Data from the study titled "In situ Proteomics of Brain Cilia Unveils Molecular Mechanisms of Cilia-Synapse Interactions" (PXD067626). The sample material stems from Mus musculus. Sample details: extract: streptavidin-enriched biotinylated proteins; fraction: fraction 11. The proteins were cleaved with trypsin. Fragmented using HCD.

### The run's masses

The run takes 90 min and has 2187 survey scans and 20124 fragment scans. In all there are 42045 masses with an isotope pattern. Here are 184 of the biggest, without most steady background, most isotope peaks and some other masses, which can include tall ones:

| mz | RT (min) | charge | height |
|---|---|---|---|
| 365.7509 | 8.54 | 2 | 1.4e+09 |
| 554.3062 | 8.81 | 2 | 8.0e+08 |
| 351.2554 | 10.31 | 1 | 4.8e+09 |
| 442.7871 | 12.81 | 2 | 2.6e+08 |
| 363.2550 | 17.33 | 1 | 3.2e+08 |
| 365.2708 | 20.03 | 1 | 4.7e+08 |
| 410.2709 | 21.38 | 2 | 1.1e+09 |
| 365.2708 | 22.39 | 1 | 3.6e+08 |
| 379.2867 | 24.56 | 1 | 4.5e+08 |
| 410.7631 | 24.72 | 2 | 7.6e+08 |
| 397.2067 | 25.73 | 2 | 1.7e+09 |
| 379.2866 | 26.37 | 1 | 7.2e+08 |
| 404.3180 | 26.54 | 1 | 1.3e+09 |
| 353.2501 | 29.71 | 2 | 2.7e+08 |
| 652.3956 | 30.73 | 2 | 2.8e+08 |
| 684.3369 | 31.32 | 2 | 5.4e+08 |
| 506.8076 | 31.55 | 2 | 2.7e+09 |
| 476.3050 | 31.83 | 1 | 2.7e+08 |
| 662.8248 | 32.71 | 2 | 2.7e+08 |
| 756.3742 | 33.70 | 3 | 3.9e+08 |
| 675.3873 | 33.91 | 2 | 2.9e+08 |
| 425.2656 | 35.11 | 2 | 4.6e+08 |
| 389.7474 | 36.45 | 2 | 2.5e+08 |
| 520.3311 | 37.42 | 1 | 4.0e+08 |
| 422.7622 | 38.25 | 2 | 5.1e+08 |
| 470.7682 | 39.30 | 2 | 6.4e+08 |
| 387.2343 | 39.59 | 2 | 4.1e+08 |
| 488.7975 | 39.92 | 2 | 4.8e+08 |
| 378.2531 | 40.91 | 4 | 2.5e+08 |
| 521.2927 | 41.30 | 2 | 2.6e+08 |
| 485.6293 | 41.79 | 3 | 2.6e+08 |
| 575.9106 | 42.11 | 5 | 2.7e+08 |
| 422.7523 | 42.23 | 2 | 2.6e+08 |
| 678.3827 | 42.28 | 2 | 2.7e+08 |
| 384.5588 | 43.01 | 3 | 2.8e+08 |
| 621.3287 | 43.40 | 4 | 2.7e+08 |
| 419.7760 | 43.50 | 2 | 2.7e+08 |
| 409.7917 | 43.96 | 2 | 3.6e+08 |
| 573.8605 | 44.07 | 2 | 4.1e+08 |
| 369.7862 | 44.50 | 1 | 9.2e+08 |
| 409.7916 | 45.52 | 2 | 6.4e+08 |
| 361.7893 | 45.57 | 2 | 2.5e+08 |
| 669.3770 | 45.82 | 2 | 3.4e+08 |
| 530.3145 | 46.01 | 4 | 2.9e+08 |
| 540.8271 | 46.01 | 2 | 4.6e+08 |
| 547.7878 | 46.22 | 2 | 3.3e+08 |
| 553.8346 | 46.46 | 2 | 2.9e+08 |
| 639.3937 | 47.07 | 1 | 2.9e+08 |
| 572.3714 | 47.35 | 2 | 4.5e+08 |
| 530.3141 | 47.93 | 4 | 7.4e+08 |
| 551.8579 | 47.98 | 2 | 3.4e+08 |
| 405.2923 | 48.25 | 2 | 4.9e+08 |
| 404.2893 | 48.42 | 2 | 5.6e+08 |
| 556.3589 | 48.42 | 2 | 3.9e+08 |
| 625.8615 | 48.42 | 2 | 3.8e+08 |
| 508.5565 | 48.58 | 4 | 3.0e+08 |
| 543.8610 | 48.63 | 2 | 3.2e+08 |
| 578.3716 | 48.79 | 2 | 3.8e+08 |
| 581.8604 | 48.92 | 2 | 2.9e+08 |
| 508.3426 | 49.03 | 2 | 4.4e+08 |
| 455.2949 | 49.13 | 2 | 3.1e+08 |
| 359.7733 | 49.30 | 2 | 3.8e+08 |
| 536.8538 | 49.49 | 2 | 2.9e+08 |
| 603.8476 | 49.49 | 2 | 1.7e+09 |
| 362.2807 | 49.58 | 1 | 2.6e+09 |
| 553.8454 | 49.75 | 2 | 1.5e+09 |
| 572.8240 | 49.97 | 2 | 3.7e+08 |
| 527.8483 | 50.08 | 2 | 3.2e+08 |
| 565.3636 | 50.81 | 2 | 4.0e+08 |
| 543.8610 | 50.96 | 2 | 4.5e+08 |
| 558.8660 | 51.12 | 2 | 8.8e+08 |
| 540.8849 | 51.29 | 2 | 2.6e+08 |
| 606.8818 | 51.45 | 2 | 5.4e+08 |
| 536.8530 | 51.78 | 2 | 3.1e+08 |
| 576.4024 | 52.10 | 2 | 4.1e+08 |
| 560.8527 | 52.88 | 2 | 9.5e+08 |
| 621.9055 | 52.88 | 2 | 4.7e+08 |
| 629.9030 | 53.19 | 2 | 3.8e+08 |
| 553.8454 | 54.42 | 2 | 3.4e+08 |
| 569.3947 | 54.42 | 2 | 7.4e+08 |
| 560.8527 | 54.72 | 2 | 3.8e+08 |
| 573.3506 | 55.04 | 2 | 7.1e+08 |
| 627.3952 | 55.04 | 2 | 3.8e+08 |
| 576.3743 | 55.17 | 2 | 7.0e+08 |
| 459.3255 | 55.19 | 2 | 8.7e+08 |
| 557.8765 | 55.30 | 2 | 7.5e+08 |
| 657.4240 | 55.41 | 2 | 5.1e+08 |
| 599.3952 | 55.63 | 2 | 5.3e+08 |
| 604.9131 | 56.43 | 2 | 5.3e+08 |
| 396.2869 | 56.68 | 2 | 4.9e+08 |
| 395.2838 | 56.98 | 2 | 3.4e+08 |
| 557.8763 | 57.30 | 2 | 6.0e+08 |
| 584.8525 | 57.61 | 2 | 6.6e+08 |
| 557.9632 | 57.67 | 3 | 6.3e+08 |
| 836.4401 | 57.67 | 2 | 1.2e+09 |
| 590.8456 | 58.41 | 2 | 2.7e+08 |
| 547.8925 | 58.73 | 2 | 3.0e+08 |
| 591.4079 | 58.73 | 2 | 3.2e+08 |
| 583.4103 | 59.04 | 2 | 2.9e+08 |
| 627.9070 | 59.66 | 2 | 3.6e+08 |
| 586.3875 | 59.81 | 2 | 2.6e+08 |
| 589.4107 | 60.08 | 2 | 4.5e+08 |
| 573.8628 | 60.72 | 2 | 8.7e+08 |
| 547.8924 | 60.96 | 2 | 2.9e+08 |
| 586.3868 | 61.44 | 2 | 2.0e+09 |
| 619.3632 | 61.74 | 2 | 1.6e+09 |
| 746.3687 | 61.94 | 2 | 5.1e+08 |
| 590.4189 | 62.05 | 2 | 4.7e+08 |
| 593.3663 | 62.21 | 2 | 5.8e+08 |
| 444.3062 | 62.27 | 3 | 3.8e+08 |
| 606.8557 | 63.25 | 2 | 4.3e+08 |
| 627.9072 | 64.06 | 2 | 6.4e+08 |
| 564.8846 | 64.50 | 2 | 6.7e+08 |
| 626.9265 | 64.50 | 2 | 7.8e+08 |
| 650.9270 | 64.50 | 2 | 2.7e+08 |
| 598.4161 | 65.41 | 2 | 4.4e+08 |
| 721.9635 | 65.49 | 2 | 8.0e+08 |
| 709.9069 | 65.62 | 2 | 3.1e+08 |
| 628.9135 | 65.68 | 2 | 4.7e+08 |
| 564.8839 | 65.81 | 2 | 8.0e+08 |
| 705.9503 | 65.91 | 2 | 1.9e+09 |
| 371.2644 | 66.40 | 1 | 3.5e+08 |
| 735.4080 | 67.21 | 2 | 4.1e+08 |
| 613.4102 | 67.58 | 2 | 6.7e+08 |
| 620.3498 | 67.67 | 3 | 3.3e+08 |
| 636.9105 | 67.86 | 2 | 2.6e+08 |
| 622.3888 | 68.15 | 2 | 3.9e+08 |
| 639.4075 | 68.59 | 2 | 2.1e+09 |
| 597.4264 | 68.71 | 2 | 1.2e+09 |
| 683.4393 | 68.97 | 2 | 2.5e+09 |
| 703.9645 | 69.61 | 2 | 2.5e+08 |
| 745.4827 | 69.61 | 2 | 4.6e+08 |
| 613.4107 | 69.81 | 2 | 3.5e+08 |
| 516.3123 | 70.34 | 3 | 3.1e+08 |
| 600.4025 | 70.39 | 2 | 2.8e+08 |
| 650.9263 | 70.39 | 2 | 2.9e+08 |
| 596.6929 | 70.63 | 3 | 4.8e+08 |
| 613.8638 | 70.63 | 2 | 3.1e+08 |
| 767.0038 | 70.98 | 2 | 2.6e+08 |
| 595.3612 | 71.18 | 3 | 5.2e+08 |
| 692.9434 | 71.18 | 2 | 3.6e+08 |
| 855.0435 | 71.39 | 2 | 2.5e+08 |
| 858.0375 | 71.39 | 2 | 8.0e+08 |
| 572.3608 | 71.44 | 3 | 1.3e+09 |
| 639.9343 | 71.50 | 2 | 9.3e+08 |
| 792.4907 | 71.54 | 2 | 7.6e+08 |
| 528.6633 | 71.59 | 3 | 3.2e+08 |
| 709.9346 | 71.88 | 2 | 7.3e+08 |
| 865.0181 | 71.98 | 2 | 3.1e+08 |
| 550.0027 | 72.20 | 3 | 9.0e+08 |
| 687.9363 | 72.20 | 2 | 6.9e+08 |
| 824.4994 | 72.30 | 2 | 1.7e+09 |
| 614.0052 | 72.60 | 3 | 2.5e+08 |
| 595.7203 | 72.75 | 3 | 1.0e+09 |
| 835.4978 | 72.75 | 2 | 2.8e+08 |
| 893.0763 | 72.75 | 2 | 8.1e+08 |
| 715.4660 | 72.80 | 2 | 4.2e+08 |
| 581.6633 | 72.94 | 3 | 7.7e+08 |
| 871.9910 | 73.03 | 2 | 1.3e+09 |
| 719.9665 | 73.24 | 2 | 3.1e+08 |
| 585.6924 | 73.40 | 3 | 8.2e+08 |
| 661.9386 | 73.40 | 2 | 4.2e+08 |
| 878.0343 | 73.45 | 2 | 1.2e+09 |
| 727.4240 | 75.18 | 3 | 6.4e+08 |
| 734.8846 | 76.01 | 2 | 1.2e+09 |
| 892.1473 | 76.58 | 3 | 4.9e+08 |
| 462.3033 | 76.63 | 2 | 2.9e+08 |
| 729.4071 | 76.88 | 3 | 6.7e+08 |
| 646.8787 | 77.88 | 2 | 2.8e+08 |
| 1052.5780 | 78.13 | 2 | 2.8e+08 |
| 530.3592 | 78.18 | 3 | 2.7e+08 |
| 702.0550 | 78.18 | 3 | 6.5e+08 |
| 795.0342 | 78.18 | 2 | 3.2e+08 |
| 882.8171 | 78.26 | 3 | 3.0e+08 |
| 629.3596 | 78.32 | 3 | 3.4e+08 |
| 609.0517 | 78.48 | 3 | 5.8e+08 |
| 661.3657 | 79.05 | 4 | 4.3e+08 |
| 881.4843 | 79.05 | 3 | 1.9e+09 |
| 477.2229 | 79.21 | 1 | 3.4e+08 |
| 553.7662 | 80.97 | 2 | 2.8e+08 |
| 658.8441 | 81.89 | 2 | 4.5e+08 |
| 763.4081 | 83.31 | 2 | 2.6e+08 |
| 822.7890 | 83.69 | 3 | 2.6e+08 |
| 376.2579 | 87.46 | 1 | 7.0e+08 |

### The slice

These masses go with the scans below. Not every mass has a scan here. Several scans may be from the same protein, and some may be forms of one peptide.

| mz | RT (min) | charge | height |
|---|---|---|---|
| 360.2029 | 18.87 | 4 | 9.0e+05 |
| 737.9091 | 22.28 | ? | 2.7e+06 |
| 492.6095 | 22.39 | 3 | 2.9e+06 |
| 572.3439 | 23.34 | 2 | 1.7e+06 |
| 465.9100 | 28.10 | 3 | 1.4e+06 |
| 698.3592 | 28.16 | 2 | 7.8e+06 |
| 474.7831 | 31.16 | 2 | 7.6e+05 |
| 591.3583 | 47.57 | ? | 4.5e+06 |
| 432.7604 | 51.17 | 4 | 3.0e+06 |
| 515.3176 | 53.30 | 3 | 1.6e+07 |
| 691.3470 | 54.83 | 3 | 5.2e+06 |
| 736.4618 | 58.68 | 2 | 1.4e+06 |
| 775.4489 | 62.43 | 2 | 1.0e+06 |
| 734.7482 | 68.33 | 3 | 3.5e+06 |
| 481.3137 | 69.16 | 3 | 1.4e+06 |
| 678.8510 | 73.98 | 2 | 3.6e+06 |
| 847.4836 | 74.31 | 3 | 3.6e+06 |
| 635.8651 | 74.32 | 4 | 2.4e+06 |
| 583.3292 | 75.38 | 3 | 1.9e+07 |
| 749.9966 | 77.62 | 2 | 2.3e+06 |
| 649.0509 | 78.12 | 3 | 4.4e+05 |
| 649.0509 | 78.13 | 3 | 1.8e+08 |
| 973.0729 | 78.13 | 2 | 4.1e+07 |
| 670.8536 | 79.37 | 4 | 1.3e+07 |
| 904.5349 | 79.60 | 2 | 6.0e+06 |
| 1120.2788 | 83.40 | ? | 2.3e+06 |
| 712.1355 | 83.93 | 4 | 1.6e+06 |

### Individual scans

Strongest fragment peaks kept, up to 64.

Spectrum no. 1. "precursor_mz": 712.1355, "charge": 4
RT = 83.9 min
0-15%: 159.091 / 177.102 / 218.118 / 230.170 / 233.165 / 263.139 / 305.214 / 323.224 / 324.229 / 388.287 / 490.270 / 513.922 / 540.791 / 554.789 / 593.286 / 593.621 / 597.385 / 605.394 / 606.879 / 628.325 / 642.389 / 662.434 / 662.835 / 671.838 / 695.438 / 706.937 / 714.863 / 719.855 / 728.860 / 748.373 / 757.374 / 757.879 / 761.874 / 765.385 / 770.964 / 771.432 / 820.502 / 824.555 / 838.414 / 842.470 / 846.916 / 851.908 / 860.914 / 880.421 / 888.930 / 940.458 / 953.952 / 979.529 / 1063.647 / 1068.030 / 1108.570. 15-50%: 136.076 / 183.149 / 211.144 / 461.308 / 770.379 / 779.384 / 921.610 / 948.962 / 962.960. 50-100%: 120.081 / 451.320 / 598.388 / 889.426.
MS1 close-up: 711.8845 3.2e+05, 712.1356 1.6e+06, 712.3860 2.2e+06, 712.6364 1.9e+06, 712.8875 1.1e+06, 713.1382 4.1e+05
Annotation:
Imm-F 120.081
Imm-Y 136.076
PI-CO internal 183.149
PI internal 211.144
tag ion 305.214
PII internal 324.229
y1 451.320
y5(2+) 461.308
b6(2+) 490.270
b7(2+) 554.789
b13(3+) 593.286
b13(3+) M+1 593.621
y2 598.388
b8(2+) 628.325
b3 642.389
b9-H2O(2+) 662.835
b9(2+) 671.838
b10-H2O(2+) 719.855
b10(2+) 728.860
b11-H2O(2+) 770.379
b4 771.432
b11(2+) 779.384
y4 824.555
b5 842.470
b12-H2O(2+) 851.908
b12(2+) 860.914
b13-H2O(2+) 880.421
b13(2+) 889.426
y5 921.610
b14-H2O(2+) 953.952
b14(2+) 962.960
b6 979.529
b16(2+) 1068.030
b7 1108.570
Match: [+304.2071]-SLHEAHEFSNTYGFPIIFK[+304.2071]
Reliability: 0.99
Other contenders: none found

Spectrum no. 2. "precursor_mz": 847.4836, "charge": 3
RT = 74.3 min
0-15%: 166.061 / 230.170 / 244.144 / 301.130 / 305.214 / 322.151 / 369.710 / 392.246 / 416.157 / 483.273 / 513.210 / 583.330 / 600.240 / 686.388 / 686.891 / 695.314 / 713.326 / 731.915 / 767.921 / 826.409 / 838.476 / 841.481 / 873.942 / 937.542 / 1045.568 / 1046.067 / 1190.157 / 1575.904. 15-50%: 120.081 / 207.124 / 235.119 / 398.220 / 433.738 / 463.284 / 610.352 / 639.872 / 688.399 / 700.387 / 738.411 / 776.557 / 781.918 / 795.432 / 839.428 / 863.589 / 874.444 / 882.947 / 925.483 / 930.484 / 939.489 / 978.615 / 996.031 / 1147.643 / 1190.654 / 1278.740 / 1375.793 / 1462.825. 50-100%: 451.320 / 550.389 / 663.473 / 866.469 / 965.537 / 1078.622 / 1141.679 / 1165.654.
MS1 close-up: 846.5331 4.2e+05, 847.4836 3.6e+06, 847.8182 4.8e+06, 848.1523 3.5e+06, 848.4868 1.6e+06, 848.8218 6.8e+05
Annotation:
Imm-F 120.081
PH-CO internal 207.124
PH internal 235.119
HY internal 301.130
tag ion 305.214
SPH internal 322.151
b1 392.246
HYD internal 416.157
y1 451.320
b2 463.284
PHYD internal 513.210
y2 550.389
PHYDS internal 600.240
b3 610.352
y8(2+) 639.872
y3 663.473
y9(2+) 688.399
b11(2+) 700.387
PHYDSL internal 713.326
y10(2+) 731.915
b4 738.411
y4 776.557
b12(2+) 781.918
b5 795.432
a6 838.476
b13(2+) 839.428
prec-H2O(3+) 841.481
y5 863.589
b6 866.469
b14-H2O(2+) 873.942
b14-H2O(2+) M+1 874.444
b14(2+) 882.947
b15-H2O(2+) 930.484
a7 937.542
b15(2+) 939.489
b7 965.537
y6 978.615
b16(2+) 996.031
b17(2+) 1045.568
b17(2+) M+1 1046.067
b8 1078.622
y7 1141.679
b9-H2O 1147.643
b9 1165.654
y8 1278.740
y9 1375.793
y10 1462.825
y11 1575.904
Match: [+304.2071]-SAFQGAVISPHYDSLLVK[+304.2071]
Reliability: 0.99
Other contenders: none found

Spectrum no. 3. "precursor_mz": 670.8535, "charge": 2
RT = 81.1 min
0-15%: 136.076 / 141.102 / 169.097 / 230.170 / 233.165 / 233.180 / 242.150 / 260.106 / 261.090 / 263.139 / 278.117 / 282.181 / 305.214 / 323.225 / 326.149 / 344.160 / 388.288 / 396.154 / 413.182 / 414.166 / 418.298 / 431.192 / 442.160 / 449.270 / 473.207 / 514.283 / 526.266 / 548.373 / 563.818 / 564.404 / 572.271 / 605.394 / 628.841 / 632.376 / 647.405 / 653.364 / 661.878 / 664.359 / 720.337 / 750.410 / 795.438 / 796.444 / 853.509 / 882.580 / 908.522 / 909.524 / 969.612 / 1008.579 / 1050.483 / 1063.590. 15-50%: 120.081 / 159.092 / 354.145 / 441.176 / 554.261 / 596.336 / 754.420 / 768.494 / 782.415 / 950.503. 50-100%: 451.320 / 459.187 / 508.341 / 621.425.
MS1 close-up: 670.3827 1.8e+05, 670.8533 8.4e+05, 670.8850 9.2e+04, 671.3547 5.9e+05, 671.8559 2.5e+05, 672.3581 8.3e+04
Annotation:
Imm-F 120.081
Imm-W 159.092
y2-H2O 260.106
y2-NH3 261.090
y2 278.117
tag ion 305.214
b2 449.270
b3 596.336
a4 754.420
b4 782.415
b6 950.503
b7 1063.590
Match: [+304.2071]-SGFWPALQM
Reliability: 0.98
Other contenders: none found

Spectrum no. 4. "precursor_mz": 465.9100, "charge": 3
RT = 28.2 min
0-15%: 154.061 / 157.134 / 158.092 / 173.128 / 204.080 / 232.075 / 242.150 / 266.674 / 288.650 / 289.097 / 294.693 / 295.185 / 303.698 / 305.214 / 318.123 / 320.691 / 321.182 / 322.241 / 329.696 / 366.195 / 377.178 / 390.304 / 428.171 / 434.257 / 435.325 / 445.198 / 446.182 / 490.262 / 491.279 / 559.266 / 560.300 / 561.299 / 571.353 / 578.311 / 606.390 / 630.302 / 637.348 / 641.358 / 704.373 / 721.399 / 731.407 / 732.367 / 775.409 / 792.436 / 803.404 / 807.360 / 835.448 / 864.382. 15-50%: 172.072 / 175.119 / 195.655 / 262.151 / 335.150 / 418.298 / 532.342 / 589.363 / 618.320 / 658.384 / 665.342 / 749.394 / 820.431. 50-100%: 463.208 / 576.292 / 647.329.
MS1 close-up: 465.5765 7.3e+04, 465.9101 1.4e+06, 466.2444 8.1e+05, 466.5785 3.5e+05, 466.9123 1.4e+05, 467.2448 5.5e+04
Annotation:
y1-NH3 158.092
NG internal 172.072
y1 175.119
C[+57.0215]A-CO internal 204.080
C[+57.0215]A internal 232.075
IQ internal 242.150
y4(2+) 288.650
QC[+57.0215] internal 289.097
tag ion 305.214
y2-NH3 318.123
y2 335.150
a1 390.304
b1 418.298
y3-H2O 445.198
y3-NH3 446.182
y3 463.208
b2 532.342
y4-NH3 559.266
b3-H2O 571.353
y4 576.292
b3 589.363
y5-NH3 630.302
y5 647.329
a4 721.399
b4-NH3 732.367
b4 749.394
a5 792.436
b5-NH3 803.404
y6 807.360
b5 820.431
y7 864.382
Match: [+304.2071]-INGC[+57.0215]AIQC[+57.0215]R
Reliability: 0.99
Other contenders: none found

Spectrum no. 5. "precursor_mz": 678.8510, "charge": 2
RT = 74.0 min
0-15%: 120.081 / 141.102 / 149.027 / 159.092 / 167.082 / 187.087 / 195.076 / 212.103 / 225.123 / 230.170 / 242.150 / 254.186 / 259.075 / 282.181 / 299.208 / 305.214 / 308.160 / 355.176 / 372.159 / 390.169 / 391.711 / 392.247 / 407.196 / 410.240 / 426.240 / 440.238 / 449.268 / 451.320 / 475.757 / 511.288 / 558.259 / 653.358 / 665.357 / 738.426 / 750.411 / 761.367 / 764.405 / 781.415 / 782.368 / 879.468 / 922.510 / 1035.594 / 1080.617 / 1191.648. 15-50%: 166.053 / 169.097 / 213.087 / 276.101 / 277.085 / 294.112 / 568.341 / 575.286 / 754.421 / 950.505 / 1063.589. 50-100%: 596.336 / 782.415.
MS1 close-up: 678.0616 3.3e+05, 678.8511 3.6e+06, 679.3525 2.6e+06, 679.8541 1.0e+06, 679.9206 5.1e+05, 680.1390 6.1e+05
Compared with scan 3, this peptide measures about 15.99 Da heavier. Recurring here: scan 3's b2, b3, b4, b6 and b7. Shifted by that mass: scan 3's y2 to 294.112.
Annotation:
Imm-F 120.081
PA-CO internal 141.102
Imm-W 159.092
y1 166.053
PA internal 169.097
LQ internal 242.150
y2-H2O 276.101
y2-NH3 277.085
PAL internal 282.181
y2 294.112
tag ion 305.214
WPA internal 355.176
y3-NH3 390.169
b1 392.247
y3 407.196
PALQ internal 410.240
b2 449.268
y5-CH4SO 511.288
y5-NH3 558.259
a3 568.341
y5 575.286
b3 596.336
a4 754.421
y6 761.367
b4-H2O 764.405
b4 782.415
b5 879.468
a6 922.510
b6 950.505
a7 1035.594
b7 1063.589
b8 1191.648
Match: [+304.2071]-SGFWPALQM[+15.9949]
Reliability: 0.99
Other contenders: none found

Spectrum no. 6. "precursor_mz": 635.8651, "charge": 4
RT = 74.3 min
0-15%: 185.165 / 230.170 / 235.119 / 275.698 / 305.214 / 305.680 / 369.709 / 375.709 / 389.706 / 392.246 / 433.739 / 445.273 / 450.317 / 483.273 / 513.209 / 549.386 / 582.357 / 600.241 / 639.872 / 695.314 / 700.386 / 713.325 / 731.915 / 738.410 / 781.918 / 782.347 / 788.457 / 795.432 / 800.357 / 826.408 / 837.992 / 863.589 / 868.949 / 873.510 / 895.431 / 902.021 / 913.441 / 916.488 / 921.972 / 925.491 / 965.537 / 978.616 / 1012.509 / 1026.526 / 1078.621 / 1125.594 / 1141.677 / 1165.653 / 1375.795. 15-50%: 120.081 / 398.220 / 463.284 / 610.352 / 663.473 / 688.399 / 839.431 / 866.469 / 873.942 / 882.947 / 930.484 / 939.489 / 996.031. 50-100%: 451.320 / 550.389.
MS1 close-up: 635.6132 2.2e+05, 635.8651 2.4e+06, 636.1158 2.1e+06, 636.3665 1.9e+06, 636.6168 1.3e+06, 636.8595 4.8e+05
The same neutral mass as scan 2, in a different charge state and at about the same time. Recurring here: that scan's y3, y5, y6, y7, y8(2+), y9, y9(2+) and y10(2+).
Annotation:
Imm-F 120.081
PH internal 235.119
y2(2+) 275.698
tag ion 305.214
b1 392.246
b2-H2O 445.273
y1 451.320
b2 463.284
PHYD internal 513.209
y2 550.389
a3 582.357
PHYDS internal 600.241
b3 610.352
y8(2+) 639.872
y3 663.473
y9(2+) 688.399
b11(2+) 700.386
PHYDSL internal 713.325
y10(2+) 731.915
b4 738.410
b12(2+) 781.918
y11(2+) 788.457
b5 795.432
y12(2+) 837.992
b13(2+) 839.431
y5 863.589
b6 866.469
y13(2+) 873.510
b14-H2O(2+) 873.942
b14(2+) 882.947
y14(2+) 902.021
b15-H2O(2+) 930.484
b15(2+) 939.489
b7 965.537
y6 978.616
b16(2+) 996.031
b8 1078.621
y7 1141.677
b9 1165.653
y9 1375.795
Match: [+304.2071]-SAFQGAVISPHYDSLLVK[+304.2071]
Reliability: 0.99
Other contenders: none found

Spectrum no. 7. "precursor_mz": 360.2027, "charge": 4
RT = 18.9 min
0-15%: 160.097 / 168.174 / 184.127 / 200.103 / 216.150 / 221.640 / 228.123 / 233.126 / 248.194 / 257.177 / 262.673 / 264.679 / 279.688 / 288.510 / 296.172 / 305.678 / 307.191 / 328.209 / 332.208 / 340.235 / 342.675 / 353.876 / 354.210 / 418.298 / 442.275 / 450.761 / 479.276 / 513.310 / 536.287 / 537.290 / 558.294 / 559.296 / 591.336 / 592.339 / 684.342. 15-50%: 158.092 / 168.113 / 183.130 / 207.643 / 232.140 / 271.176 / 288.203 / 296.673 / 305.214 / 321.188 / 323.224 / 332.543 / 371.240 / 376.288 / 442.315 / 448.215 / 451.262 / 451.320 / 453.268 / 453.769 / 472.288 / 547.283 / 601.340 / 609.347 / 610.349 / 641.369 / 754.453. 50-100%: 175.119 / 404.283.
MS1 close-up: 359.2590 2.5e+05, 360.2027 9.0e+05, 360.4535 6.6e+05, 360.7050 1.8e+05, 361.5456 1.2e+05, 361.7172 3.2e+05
Annotation:
y1-NH3 158.092
y1 175.119
b1(2+) 221.640
y2 232.140
tag ion 305.214
b3(2+) 321.188
y6(2+) 342.675
b1 442.275
y4 448.215
b2 513.310
y5 547.283
b3 641.369
y6 684.342
b4 754.453
Match: [+304.2071]-HAQIHVSEGR
Reliability: 0.99
Other contenders: none found

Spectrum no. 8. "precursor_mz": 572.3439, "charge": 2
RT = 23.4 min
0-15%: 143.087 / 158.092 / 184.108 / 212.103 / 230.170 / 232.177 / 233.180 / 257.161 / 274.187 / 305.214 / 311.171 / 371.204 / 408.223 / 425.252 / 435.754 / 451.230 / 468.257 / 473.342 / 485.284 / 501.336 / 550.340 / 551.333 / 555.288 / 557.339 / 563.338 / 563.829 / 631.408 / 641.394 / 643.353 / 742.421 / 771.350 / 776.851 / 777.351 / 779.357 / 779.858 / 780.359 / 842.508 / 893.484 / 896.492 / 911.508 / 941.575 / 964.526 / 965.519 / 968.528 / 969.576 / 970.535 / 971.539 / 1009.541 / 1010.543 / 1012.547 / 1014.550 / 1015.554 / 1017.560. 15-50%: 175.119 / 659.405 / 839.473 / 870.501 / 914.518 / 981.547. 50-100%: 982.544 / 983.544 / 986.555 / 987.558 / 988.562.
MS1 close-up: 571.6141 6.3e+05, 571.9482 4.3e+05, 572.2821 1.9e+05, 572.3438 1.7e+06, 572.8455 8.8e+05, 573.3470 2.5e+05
Annotation:
y1-NH3 158.092
y1 175.119
y2-NH3 257.161
y2 274.187
tag ion 305.214
PNV internal 311.171
y3-NH3 371.204
y4-NH3 468.257
a2 473.342
y4 485.284
b2 501.336
y5-NH3 555.288
prec-H2O(2+) 563.338
prec-NH3(2+) 563.829
a4 631.408
b4-H2O 641.394
y6 643.353
b4 659.405
y7 742.421
a6 842.508
b6 870.501
a7 941.575
b7 969.576
Match: [+304.2071]-PVASPNVR
Reliability: 0.98
Other contenders: none found

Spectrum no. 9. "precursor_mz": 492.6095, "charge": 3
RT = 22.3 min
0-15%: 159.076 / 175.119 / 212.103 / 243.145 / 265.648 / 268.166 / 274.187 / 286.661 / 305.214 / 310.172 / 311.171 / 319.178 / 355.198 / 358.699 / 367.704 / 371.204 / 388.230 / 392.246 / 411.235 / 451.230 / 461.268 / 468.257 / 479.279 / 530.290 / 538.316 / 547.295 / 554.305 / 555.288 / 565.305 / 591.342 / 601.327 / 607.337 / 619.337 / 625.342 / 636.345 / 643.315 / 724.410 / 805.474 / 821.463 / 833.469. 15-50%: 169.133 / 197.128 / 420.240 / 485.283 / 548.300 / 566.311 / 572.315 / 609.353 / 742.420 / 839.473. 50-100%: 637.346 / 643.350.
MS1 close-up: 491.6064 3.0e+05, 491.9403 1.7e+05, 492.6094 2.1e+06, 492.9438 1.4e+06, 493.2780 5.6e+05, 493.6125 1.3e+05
Relative to scan 8, the neutral mass is about 332.13 Da heavier. Recurring here: scan 8's y1, y2, y4, y6 and y7. Shifted by that mass: scan 8's b2 to 833.469 (b6 here).
Annotation:
SA internal 159.076
PV-CO internal 169.133
y1 175.119
PV internal 197.128
PN internal 212.103
y4(2+) 243.145
APV internal 268.166
y2 274.187
y5(2+) 286.661
tag ion 305.214
PNV internal 311.171
SAPV internal 355.198
y3-NH3 371.204
y3 388.230
b1 392.246
y8-H2O(2+) 411.235
y8(2+) 420.240
b2-H2O 461.268
y4-NH3 468.257
b2 479.279
y4 485.283
a3 538.316
b3-H2O 548.300
y5-H2O 554.305
y5-NH3 555.288
b3 566.311
y5 572.315
a4 609.353
b4-H2O 619.337
y6-H2O 625.342
b4 637.346
y6 643.350
y7-H2O 724.410
y7 742.420
a6 805.474
y8-H2O 821.463
b6 833.469
y8 839.473
Match: [+304.2071]-SSSAPVASPNVR
Reliability: 0.99
Other contenders: none found

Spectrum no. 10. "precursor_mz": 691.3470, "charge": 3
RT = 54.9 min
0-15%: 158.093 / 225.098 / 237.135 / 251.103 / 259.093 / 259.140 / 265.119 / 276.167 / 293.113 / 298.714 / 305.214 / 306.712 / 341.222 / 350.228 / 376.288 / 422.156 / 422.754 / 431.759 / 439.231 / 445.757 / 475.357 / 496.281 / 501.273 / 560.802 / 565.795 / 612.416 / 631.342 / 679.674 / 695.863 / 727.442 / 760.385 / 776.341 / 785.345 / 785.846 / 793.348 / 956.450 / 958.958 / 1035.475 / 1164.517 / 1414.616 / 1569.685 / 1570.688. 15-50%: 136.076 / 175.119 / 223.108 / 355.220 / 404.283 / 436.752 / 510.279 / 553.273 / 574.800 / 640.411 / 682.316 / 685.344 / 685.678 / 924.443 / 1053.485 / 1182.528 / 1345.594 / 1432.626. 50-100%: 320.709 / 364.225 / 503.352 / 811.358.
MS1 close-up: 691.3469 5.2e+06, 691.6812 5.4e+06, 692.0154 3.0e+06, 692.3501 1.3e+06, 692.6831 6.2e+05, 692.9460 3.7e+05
Annotation:
Imm-Y 136.076
y1-NH3 158.093
y1 175.119
SY-CO internal 223.108
HS internal 225.098
VH internal 237.135
SY internal 251.103
EE internal 259.093
y2-NH3 259.140
YT internal 265.119
y2 276.167
YE internal 293.113
tag ion 305.214
b3(2+) 320.709
b4-H2O(2+) 355.220
b4(2+) 364.225
a1 376.288
b1 404.283
YEE internal 422.156
b5-H2O(2+) 436.752
y3 439.231
b5(2+) 445.757
a2 475.357
b6-H2O(2+) 501.273
b2 503.352
b6(2+) 510.279
y4 553.273
b7-H2O(2+) 565.795
b7(2+) 574.800
a3 612.416
b8(2+) 631.342
b3 640.411
y5 682.316
prec-H2O(3+) 685.344
prec-NH3(3+) 685.678
b9(2+) 695.863
b4 727.442
b10(2+) 760.385
y12-H2O(2+) 776.341
y12(2+) 785.345
y12(2+) M+1 785.846
y6-H2O 793.348
y6 811.358
y7 924.443
y8-H2O 1035.475
y8 1053.485
y9-H2O 1164.517
y9 1182.528
y10 1345.594
y11-H2O 1414.616
y11 1432.626
y12 1569.685
y12 M+1 1570.688
Match: [+304.2071]-VVHSYEELEENYTR
Reliability: 0.99
Other contenders: none found

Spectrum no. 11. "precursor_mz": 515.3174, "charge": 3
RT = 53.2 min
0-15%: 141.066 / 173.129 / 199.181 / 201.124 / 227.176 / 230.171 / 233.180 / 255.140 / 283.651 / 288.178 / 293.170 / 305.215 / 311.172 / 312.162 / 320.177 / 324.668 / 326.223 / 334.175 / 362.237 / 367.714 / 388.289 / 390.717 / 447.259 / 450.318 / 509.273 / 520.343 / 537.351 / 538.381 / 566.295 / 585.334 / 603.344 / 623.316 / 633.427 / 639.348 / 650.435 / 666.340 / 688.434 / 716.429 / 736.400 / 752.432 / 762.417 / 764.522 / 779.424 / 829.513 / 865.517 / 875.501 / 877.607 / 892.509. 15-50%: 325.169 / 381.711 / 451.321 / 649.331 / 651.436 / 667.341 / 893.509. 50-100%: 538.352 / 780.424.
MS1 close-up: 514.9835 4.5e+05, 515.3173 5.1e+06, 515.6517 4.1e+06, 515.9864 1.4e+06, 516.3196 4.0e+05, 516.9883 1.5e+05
Annotation:
IS-CO internal 173.129
LI-CO internal 199.181
IS internal 201.124
LI internal 227.176
tag ion 305.215
y3(2+) 326.223
y1 451.321
y2-H2O 520.343
y2 538.352
y3-H2O 633.427
y3 651.436
b4-CH4SO 716.429
a4 752.432
b4-H2O 762.417
y4 764.522
b4 780.424
b5-CH4SO 829.513
a5 865.517
b5-H2O 875.501
b5 893.509
Match: [+304.2071]-M[+15.9949]LTNLISK[+304.2071]
Reliability: 0.75
Other contenders: none found

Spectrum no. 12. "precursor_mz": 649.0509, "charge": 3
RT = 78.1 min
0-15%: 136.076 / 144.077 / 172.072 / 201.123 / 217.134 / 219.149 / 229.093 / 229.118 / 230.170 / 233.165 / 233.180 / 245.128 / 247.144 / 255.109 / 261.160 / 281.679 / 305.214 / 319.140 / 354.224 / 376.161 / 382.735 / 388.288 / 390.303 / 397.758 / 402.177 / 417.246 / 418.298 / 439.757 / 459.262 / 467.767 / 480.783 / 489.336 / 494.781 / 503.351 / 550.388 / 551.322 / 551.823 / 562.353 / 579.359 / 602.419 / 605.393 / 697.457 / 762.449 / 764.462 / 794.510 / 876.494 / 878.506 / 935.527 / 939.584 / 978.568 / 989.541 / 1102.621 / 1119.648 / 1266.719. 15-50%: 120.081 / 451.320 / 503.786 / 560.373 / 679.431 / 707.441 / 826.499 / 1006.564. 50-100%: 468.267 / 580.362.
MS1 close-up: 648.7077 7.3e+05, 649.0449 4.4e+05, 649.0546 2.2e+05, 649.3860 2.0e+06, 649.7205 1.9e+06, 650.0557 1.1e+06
Annotation:
Imm-F 120.081
GN-CO internal 144.077
GN internal 172.072
VE-CO internal 201.123
FV-CO internal 219.149
GNG internal 229.093
VE internal 229.118
LF-CO internal 233.165
FV internal 247.144
LF internal 261.160
y2-H2O(2+) 281.679
tag ion 305.214
FGN internal 319.140
FGNG internal 376.161
a1 390.303
b1 418.298
y1 451.320
b2 489.336
b3 560.373
y2-H2O 562.353
y2 580.362
y3 679.431
b4 707.441
b5 764.462
y4 826.499
b6 878.506
b7 935.527
y5 939.584
a8 978.568
b8-NH3 989.541
b8 1006.564
b9-NH3 1102.621
b9 1119.648
b10 1266.719
Match: [+304.2071]-LAAFGNGALFVEK[+304.2071]
Reliability: 0.99
Other contenders: none found

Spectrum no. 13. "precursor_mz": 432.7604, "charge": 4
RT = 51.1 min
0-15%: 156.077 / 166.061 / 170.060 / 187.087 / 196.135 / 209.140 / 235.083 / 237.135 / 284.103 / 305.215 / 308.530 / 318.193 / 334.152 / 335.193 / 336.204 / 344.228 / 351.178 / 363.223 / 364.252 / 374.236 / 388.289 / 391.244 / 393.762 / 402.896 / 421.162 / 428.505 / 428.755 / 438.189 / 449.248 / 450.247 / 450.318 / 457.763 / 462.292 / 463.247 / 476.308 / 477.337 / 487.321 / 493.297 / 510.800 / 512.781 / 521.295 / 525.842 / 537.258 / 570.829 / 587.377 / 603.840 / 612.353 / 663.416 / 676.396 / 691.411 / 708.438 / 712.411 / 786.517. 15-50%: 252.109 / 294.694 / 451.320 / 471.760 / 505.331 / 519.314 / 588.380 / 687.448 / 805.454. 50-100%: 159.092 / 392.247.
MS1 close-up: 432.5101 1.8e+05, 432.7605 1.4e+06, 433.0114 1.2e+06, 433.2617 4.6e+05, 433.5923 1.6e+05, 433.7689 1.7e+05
Annotation:
Imm-W 159.092
HV-CO internal 209.140
HV internal 237.135
NH internal 252.109
y2(2+) 294.694
tag ion 305.215
y5(3+) 308.530
HVV internal 336.204
y3(2+) 344.228
NHV internal 351.178
a1 364.252
b1 392.247
y4(2+) 393.762
prec-NH3(4+) 428.505
prec-NH3(4+) M+1 428.755
WNH internal 438.189
NHVV internal 450.247
y1 451.320
y5(2+) 462.292
b5-NH3(2+) 463.247
b5(2+) 471.760
a2 477.337
b2-H2O 487.321
b2 505.331
y6-NH3(2+) 510.800
b6-NH3(2+) 512.781
y6(2+) 519.314
b6(2+) 521.295
WNHV internal 537.258
b7(2+) 570.829
y2 588.380
y7-NH3(2+) 603.840
y7(2+) 612.353
a3 663.416
y3 687.448
b3 691.411
y4 786.517
b4 805.454
Match: [+304.2071]-SIWNHVVHK[+304.2071]
Reliability: 0.99
Other contenders: none found

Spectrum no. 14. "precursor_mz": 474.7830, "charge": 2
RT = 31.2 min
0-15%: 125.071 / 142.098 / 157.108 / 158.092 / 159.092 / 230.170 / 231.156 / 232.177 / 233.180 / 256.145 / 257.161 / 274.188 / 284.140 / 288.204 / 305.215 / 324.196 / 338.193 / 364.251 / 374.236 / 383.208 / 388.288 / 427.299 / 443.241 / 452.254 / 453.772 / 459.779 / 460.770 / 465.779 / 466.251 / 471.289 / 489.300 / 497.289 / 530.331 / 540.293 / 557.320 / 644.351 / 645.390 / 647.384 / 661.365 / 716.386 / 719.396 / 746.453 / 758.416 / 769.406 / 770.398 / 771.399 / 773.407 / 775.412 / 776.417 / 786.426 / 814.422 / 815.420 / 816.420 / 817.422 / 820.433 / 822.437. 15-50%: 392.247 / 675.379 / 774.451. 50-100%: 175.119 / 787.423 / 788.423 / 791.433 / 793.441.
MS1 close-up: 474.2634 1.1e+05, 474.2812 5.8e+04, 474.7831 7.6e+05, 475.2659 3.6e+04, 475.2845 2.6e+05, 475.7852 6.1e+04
Annotation: no ion series assigned
Match: no confident match

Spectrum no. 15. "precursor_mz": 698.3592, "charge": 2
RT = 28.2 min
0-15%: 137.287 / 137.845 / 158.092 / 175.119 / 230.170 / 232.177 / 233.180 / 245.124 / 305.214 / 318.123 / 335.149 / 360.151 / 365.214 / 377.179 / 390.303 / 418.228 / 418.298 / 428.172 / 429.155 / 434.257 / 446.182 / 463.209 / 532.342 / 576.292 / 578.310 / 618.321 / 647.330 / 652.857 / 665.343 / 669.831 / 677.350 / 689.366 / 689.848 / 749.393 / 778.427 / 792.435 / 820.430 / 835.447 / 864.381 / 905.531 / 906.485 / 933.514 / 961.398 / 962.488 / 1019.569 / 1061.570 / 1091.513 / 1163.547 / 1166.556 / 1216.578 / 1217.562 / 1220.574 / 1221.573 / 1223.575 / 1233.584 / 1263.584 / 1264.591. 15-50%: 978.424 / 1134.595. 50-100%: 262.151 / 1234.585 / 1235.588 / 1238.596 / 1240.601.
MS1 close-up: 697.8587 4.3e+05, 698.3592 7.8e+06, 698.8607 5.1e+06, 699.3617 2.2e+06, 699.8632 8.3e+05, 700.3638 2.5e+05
The same neutral mass as scan 4, at another charge and at about the same time. The peaks in common include that scan's b4, b5, y1, y2, y3, y4, y5 and y7.
Annotation:
y1-NH3 158.092
y1 175.119
tag ion 305.214
y2-NH3 318.123
y2 335.149
a1 390.303
b1 418.298
y3-NH3 446.182
y3 463.209
b2 532.342
y4 576.292
y5 647.330
prec-NH3(2+) 689.848
b4 749.393
a5 792.435
b5 820.430
y7 864.381
b6 933.514
y8-NH3 961.398
y8 978.424
b7 1061.570
Match: [+304.2071]-INGC[+57.0215]AIQC[+57.0215]R
Reliability: 0.99
Other contenders: none found

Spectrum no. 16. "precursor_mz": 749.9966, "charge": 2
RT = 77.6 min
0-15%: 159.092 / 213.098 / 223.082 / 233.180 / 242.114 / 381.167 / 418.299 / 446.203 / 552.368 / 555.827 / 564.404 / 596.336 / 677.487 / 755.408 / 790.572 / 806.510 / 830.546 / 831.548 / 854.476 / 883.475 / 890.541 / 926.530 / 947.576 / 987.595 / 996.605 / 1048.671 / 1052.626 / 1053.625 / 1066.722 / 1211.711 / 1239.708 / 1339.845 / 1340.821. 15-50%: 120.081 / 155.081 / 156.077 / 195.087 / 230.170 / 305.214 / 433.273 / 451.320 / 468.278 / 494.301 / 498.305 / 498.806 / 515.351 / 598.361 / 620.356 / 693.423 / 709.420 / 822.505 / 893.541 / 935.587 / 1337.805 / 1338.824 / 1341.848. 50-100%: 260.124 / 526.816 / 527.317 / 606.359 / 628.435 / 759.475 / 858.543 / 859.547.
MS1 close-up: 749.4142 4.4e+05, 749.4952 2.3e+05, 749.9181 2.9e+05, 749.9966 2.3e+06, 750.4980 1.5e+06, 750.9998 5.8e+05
Annotation:
tag ion 305.214
b1 433.273
y1 451.320
y2 564.404
b2 596.336
y3 677.487
b3 709.420
y4 790.572
b4 822.505
b5 935.587
b6 1048.671
y6 1066.722
Match: [+304.2071]-QYLLLLK[+304.2071]
Reliability: 0.80
Other contenders: none found

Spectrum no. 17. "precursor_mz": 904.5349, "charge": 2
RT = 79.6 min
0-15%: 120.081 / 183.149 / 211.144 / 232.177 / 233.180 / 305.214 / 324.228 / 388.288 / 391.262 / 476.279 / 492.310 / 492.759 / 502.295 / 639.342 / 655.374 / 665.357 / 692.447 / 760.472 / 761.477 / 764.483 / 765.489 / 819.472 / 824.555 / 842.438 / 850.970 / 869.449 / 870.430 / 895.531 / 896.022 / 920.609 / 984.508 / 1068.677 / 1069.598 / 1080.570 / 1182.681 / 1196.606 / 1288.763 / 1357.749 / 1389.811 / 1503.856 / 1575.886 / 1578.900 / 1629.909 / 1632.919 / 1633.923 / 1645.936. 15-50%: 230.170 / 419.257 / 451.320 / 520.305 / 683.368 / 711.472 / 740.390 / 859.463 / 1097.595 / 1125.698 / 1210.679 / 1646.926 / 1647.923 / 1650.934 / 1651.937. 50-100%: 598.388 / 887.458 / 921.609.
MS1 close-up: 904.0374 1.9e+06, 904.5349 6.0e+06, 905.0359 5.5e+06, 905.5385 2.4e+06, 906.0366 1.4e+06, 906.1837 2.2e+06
Relative to scan 1, this peptide measures about 1037.46 Da lighter. Recurring here: scan 1's y1, y2, y4 and y5.
Annotation:
Imm-F 120.081
PI-CO internal 183.149
PI internal 211.144
tag ion 305.214
PII internal 324.228
a1 391.262
b1 419.257
y1 451.320
a2 492.310
b2-H2O 502.295
b2 520.305
y2 598.388
a3 655.374
b3-H2O 665.357
b3 683.368
y3 711.472
b4 740.390
y4 824.555
a5 859.463
b5-H2O 869.449
b5-NH3 870.430
b5 887.458
prec-H2O(2+) 895.531
prec-NH3(2+) 896.022
y5 921.609
b6 984.508
y6 1068.677
a7 1069.598
b7-NH3 1080.570
b7 1097.595
y7 1125.698
a8 1182.681
b8 1210.679
y8 1288.763
b9 1357.749
y9 1389.811
Match: [+304.2071]-NTYGFPIIFK[+304.2071]
Reliability: 0.99
Other contenders: none found

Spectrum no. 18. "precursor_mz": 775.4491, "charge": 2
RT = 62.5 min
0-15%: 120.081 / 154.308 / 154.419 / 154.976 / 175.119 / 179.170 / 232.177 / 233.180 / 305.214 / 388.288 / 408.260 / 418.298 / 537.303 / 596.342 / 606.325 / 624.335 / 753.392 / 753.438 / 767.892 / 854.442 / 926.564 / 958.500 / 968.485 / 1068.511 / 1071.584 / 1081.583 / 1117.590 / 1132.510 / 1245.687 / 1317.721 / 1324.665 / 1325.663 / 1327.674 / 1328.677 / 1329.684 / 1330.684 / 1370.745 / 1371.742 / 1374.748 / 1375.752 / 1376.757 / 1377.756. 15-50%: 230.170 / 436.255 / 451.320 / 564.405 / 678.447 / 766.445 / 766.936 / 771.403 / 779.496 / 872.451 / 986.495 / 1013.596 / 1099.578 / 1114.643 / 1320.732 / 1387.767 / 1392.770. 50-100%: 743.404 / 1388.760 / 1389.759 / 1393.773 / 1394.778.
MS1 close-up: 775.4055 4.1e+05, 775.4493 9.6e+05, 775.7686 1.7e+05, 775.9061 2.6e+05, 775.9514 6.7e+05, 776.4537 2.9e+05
Annotation:
Imm-F 120.081
tag ion 305.214
a1 408.260
b1 436.255
y1 451.320
b2 537.303
y2 564.405
a3 596.342
b3-H2O 606.325
b3 624.335
y3 678.447
a4 743.404
b4-H2O 753.392
prec-H2O(2+) 766.445
prec-NH3(2+) 766.936
b4 771.403
y4 779.496
b5-H2O 854.442
b5 872.451
y5 926.564
a6 958.500
b6-H2O 968.485
b6 986.495
y6 1013.596
a7 1071.584
b7 1099.578
y7 1114.643
Match: [+304.2071]-MTSFTNLK[+304.2071]
Reliability: 0.99
Other contenders: none found

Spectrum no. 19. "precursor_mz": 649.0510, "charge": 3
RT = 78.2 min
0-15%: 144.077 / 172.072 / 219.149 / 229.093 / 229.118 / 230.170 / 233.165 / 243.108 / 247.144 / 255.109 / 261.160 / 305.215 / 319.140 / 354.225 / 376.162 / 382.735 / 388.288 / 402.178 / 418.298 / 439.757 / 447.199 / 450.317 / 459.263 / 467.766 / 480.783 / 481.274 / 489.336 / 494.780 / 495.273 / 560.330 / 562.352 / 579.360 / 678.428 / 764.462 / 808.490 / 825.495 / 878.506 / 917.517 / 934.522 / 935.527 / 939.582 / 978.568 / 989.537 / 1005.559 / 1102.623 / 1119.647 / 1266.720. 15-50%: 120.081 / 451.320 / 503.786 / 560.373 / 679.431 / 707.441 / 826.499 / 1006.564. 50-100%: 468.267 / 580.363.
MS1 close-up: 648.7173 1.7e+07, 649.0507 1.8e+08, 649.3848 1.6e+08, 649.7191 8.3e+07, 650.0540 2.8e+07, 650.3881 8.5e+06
Same precursor as scan 12 and at about the same time. Shared peaks include that scan's b8, b9, b10, y1, y2, y3, y4 and y5.
Annotation:
Imm-F 120.081
GN-CO internal 144.077
GN internal 172.072
FV-CO internal 219.149
GNG internal 229.093
VE internal 229.118
LF-CO internal 233.165
NGA internal 243.108
FV internal 247.144
LF internal 261.160
tag ion 305.215
FGN internal 319.140
FGNG internal 376.162
b1 418.298
y1 451.320
b2 489.336
b3 560.373
y2-H2O 562.352
y2 580.363
y3 679.431
b4 707.441
b5 764.462
y4-H2O 808.490
y4 826.499
b6 878.506
b7-H2O 917.517
b7 935.527
y5 939.582
a8 978.568
b8-NH3 989.537
b8 1006.564
b9-NH3 1102.623
b9 1119.647
b10 1266.720
Match: [+304.2071]-LAAFGNGALFVEK[+304.2071]
Reliability: 0.99
Other contenders: none found

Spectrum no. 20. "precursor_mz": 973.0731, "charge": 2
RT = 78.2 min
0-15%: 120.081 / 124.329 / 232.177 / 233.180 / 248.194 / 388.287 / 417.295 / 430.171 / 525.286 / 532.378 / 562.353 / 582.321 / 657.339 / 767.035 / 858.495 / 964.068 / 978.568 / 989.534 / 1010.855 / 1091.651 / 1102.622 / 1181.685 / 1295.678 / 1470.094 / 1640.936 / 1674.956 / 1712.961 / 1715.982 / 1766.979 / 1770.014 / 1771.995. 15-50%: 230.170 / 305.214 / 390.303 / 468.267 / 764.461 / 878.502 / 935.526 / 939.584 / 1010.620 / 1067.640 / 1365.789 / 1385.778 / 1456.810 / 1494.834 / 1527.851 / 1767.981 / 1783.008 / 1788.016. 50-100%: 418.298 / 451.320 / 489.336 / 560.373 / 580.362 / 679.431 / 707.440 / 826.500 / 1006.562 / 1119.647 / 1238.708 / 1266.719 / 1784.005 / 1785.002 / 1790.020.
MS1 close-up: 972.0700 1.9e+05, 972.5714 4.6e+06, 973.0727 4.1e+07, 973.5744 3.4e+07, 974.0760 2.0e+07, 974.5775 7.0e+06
Same neutral mass as scan 19, at another charge and at about the same time. The peaks in common include that scan's b8, b9, b10, y1, y2, y3, y4 and y5.
Annotation:
Imm-F 120.081
tag ion 305.214
a1 390.303
b1 418.298
y1 451.320
b2 489.336
a3 532.378
b3 560.373
y2-H2O 562.353
y2 580.362
y3 679.431
b4 707.440
b5 764.461
y4 826.500
b6 878.502
b7 935.526
y5 939.584
prec-H2O(2+) 964.068
a8 978.568
b8-NH3 989.534
b8 1006.562
y6 1010.620
y7 1067.640
a9 1091.651
b9-NH3 1102.622
b9 1119.647
y8 1181.685
y9 1238.708
b10 1266.719
b11 1365.789
y10 1385.778
y11 1456.810
b12 1494.834
y12 1527.851
Match: [+304.2071]-LAAFGNGALFVEK[+304.2071]
Reliability: 0.99
Other contenders: none found

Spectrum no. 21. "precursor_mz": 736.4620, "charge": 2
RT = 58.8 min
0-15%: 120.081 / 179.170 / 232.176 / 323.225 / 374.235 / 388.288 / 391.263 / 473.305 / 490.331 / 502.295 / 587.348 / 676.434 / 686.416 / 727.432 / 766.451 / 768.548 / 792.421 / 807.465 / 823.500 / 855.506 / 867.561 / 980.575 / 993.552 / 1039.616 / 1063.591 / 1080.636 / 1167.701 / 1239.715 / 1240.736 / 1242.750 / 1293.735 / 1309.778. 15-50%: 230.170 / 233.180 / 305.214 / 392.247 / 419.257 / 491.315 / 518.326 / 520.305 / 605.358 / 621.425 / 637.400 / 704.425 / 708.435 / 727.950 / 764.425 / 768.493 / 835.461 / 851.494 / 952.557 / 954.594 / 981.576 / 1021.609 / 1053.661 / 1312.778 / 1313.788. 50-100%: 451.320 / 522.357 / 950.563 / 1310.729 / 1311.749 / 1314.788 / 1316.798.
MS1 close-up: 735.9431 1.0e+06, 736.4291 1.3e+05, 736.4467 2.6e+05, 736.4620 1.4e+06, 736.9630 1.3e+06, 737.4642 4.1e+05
Annotation:
Imm-F 120.081
tag ion 305.214
a1 391.263
b1 419.257
y1 451.320
a2 490.331
b2 518.326
y2 522.357
b3-H2O 587.348
b3 605.358
y3 621.425
a4 676.434
b4-H2O 686.416
b4 704.425
prec-NH3(2+) 727.950
y4 768.493
a5 823.500
b5 851.494
y5 867.561
b6 950.563
y6 954.594
b7 1021.609
y7 1053.661
Match: [+304.2071]-NVSVFVAK[+304.2071]
Reliability: 0.99
Other contenders: none found

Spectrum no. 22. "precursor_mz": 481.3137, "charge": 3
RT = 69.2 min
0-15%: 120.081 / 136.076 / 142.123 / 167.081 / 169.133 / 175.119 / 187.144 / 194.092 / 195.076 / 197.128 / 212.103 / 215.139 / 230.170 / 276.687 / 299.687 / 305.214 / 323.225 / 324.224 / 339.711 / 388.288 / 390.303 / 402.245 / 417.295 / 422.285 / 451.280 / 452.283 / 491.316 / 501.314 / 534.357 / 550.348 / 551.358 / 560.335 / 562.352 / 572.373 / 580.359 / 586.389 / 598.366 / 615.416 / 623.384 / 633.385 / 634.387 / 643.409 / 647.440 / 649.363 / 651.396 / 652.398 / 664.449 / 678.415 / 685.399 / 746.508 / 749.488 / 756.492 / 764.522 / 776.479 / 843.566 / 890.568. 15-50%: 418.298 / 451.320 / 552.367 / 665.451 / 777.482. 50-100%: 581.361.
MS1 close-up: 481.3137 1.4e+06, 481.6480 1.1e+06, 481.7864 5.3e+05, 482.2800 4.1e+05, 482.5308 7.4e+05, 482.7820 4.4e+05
Annotation:
Imm-Y 136.076
PV-CO internal 169.133
LT-CO internal 187.144
PV internal 197.128
LT internal 215.139
y2(2+) 276.687
tag ion 305.214
y3-H2O(2+) 324.224
a1 390.303
b1 418.298
y5-H2O(2+) 422.285
y1 451.320
y2-H2O 534.357
y2 552.367
b2 581.361
y3-H2O 647.440
y3 665.451
b3 678.415
y4-H2O 746.508
a4 749.488
y4 764.522
b4 777.482
y5-H2O 843.566
b5 890.568
Match: [+304.2071]-LYPVLTK[+304.2071]
Reliability: 0.99
Other contenders: none found

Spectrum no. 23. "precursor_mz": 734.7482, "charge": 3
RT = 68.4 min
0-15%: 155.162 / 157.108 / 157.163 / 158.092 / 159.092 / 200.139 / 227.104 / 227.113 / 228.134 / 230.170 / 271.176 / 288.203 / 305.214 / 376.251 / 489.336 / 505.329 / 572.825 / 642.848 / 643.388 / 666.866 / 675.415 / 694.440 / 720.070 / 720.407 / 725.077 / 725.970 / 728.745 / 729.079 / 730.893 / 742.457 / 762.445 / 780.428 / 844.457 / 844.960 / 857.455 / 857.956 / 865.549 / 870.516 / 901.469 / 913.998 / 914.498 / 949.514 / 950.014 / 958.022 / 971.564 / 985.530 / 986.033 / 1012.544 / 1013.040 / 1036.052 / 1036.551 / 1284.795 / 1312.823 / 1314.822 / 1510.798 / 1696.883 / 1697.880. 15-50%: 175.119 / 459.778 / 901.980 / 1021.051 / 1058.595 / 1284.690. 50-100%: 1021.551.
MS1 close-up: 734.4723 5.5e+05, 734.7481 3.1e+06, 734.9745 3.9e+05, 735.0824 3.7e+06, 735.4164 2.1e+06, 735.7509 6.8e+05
Annotation:
y1-H2O 157.108
y1-NH3 158.092
Imm-W 159.092
y1 175.119
QV-CO internal 200.139
PE internal 227.104
QV internal 228.134
y2-NH3 271.176
y2 288.203
tag ion 305.214
b1 376.251
b5(2+) 459.778
b2 489.336
b7(2+) 572.825
y11(2+) 642.848
y5 643.388
b9(2+) 666.866
b3 675.415
prec-H2O(3+) 728.745
prec-NH3(3+) 729.079
b10(2+) 730.893
y6 742.457
b4 762.445
b11(2+) 780.428
b12(2+) 844.457
b12(2+) M+1 844.960
y14(2+) 857.455
y14(2+) M+1 857.956
y7 870.516
y15(2+) 913.998
y15(2+) M+1 914.498
b14-NH3(2+) 949.514
b14-NH3(2+) M+1 950.014
b14(2+) 958.022
y8 971.564
y9 1058.595
y11 1284.690
y13-NH3 1510.798
y14-NH3 1696.883
y14-NH3 M+1 1697.880
Match: [+304.2071]-AIWSRPESTQVQNILR
Reliability: 0.99
Other contenders: none found

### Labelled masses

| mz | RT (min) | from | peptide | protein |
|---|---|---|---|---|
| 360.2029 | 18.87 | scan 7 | [+304.2071]-HAQIHVSEGR | Pc |
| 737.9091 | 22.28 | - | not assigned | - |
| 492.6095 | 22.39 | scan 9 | [+304.2071]-SSSAPVASPNVR | Pc |
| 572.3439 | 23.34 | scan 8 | [+304.2071]-PVASPNVR | Pc |
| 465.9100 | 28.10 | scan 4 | [+304.2071]-INGC[+57.0215]AIQC[+57.0215]R | Pc |
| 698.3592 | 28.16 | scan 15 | [+304.2071]-INGC[+57.0215]AIQC[+57.0215]R | Pc |
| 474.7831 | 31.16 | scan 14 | not assigned | - |
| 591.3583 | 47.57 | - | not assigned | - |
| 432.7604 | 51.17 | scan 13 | [+304.2071]-SIWNHVVHK[+304.2071] | Fads2 |
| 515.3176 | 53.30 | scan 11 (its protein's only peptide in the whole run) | [+304.2071]-M[+15.9949]LTNLISK[+304.2071] (uncertain) | Or6k4, if the peptide is right (rests on one peptide) |
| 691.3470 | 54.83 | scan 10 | [+304.2071]-VVHSYEELEENYTR | Pc |
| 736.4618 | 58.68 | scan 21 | [+304.2071]-NVSVFVAK[+304.2071] | Pxmp2 |
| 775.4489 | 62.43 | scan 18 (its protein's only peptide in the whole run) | [+304.2071]-MTSFTNLK[+304.2071] | Rab33a (rests on one peptide) |
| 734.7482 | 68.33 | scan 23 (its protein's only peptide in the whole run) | [+304.2071]-AIWSRPESTQVQNILR | Ggps1 (rests on one peptide) |
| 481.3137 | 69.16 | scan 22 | [+304.2071]-LYPVLTK[+304.2071] | Pxmp2 |
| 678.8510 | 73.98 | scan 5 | [+304.2071]-SGFWPALQM[+15.9949] | Pxmp2 |
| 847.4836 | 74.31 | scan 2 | [+304.2071]-SAFQGAVISPHYDSLLVK[+304.2071] | Pc |
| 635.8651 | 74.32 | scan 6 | [+304.2071]-SAFQGAVISPHYDSLLVK[+304.2071] | Pc |
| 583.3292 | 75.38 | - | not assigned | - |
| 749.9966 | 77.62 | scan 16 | [+304.2071]-QYLLLLK[+304.2071] (uncertain) | Pxmp2, if the peptide is right |
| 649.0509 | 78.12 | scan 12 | [+304.2071]-LAAFGNGALFVEK[+304.2071] | Pc |
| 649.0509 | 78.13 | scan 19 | [+304.2071]-LAAFGNGALFVEK[+304.2071] | Pc |
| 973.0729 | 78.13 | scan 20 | [+304.2071]-LAAFGNGALFVEK[+304.2071] | Pc |
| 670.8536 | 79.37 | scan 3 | [+304.2071]-SGFWPALQM | Pxmp2 |
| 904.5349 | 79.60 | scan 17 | [+304.2071]-NTYGFPIIFK[+304.2071] | a variant or close relative of Pc |
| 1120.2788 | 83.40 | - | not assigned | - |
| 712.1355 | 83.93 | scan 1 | [+304.2071]-SLHEAHEFSNTYGFPIIFK[+304.2071] | a variant or close relative of Pc |

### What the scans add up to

- Scans 1, 2, 4, 6, 7, 8, 9, 10, 12, 15, 17, 19 and 20: 9 peptides of Pyruvate carboxylase, mitochondrial (Pc, Q05920) or of its close relatives.
- Scans 3, 5, 21 and 22: 3 peptides of Peroxisomal membrane protein 2 (Pxmp2, P42925). These scans cover residues 31-37, 135-142 and 145-153 of its 194 residues. Scan 16 may belong here too.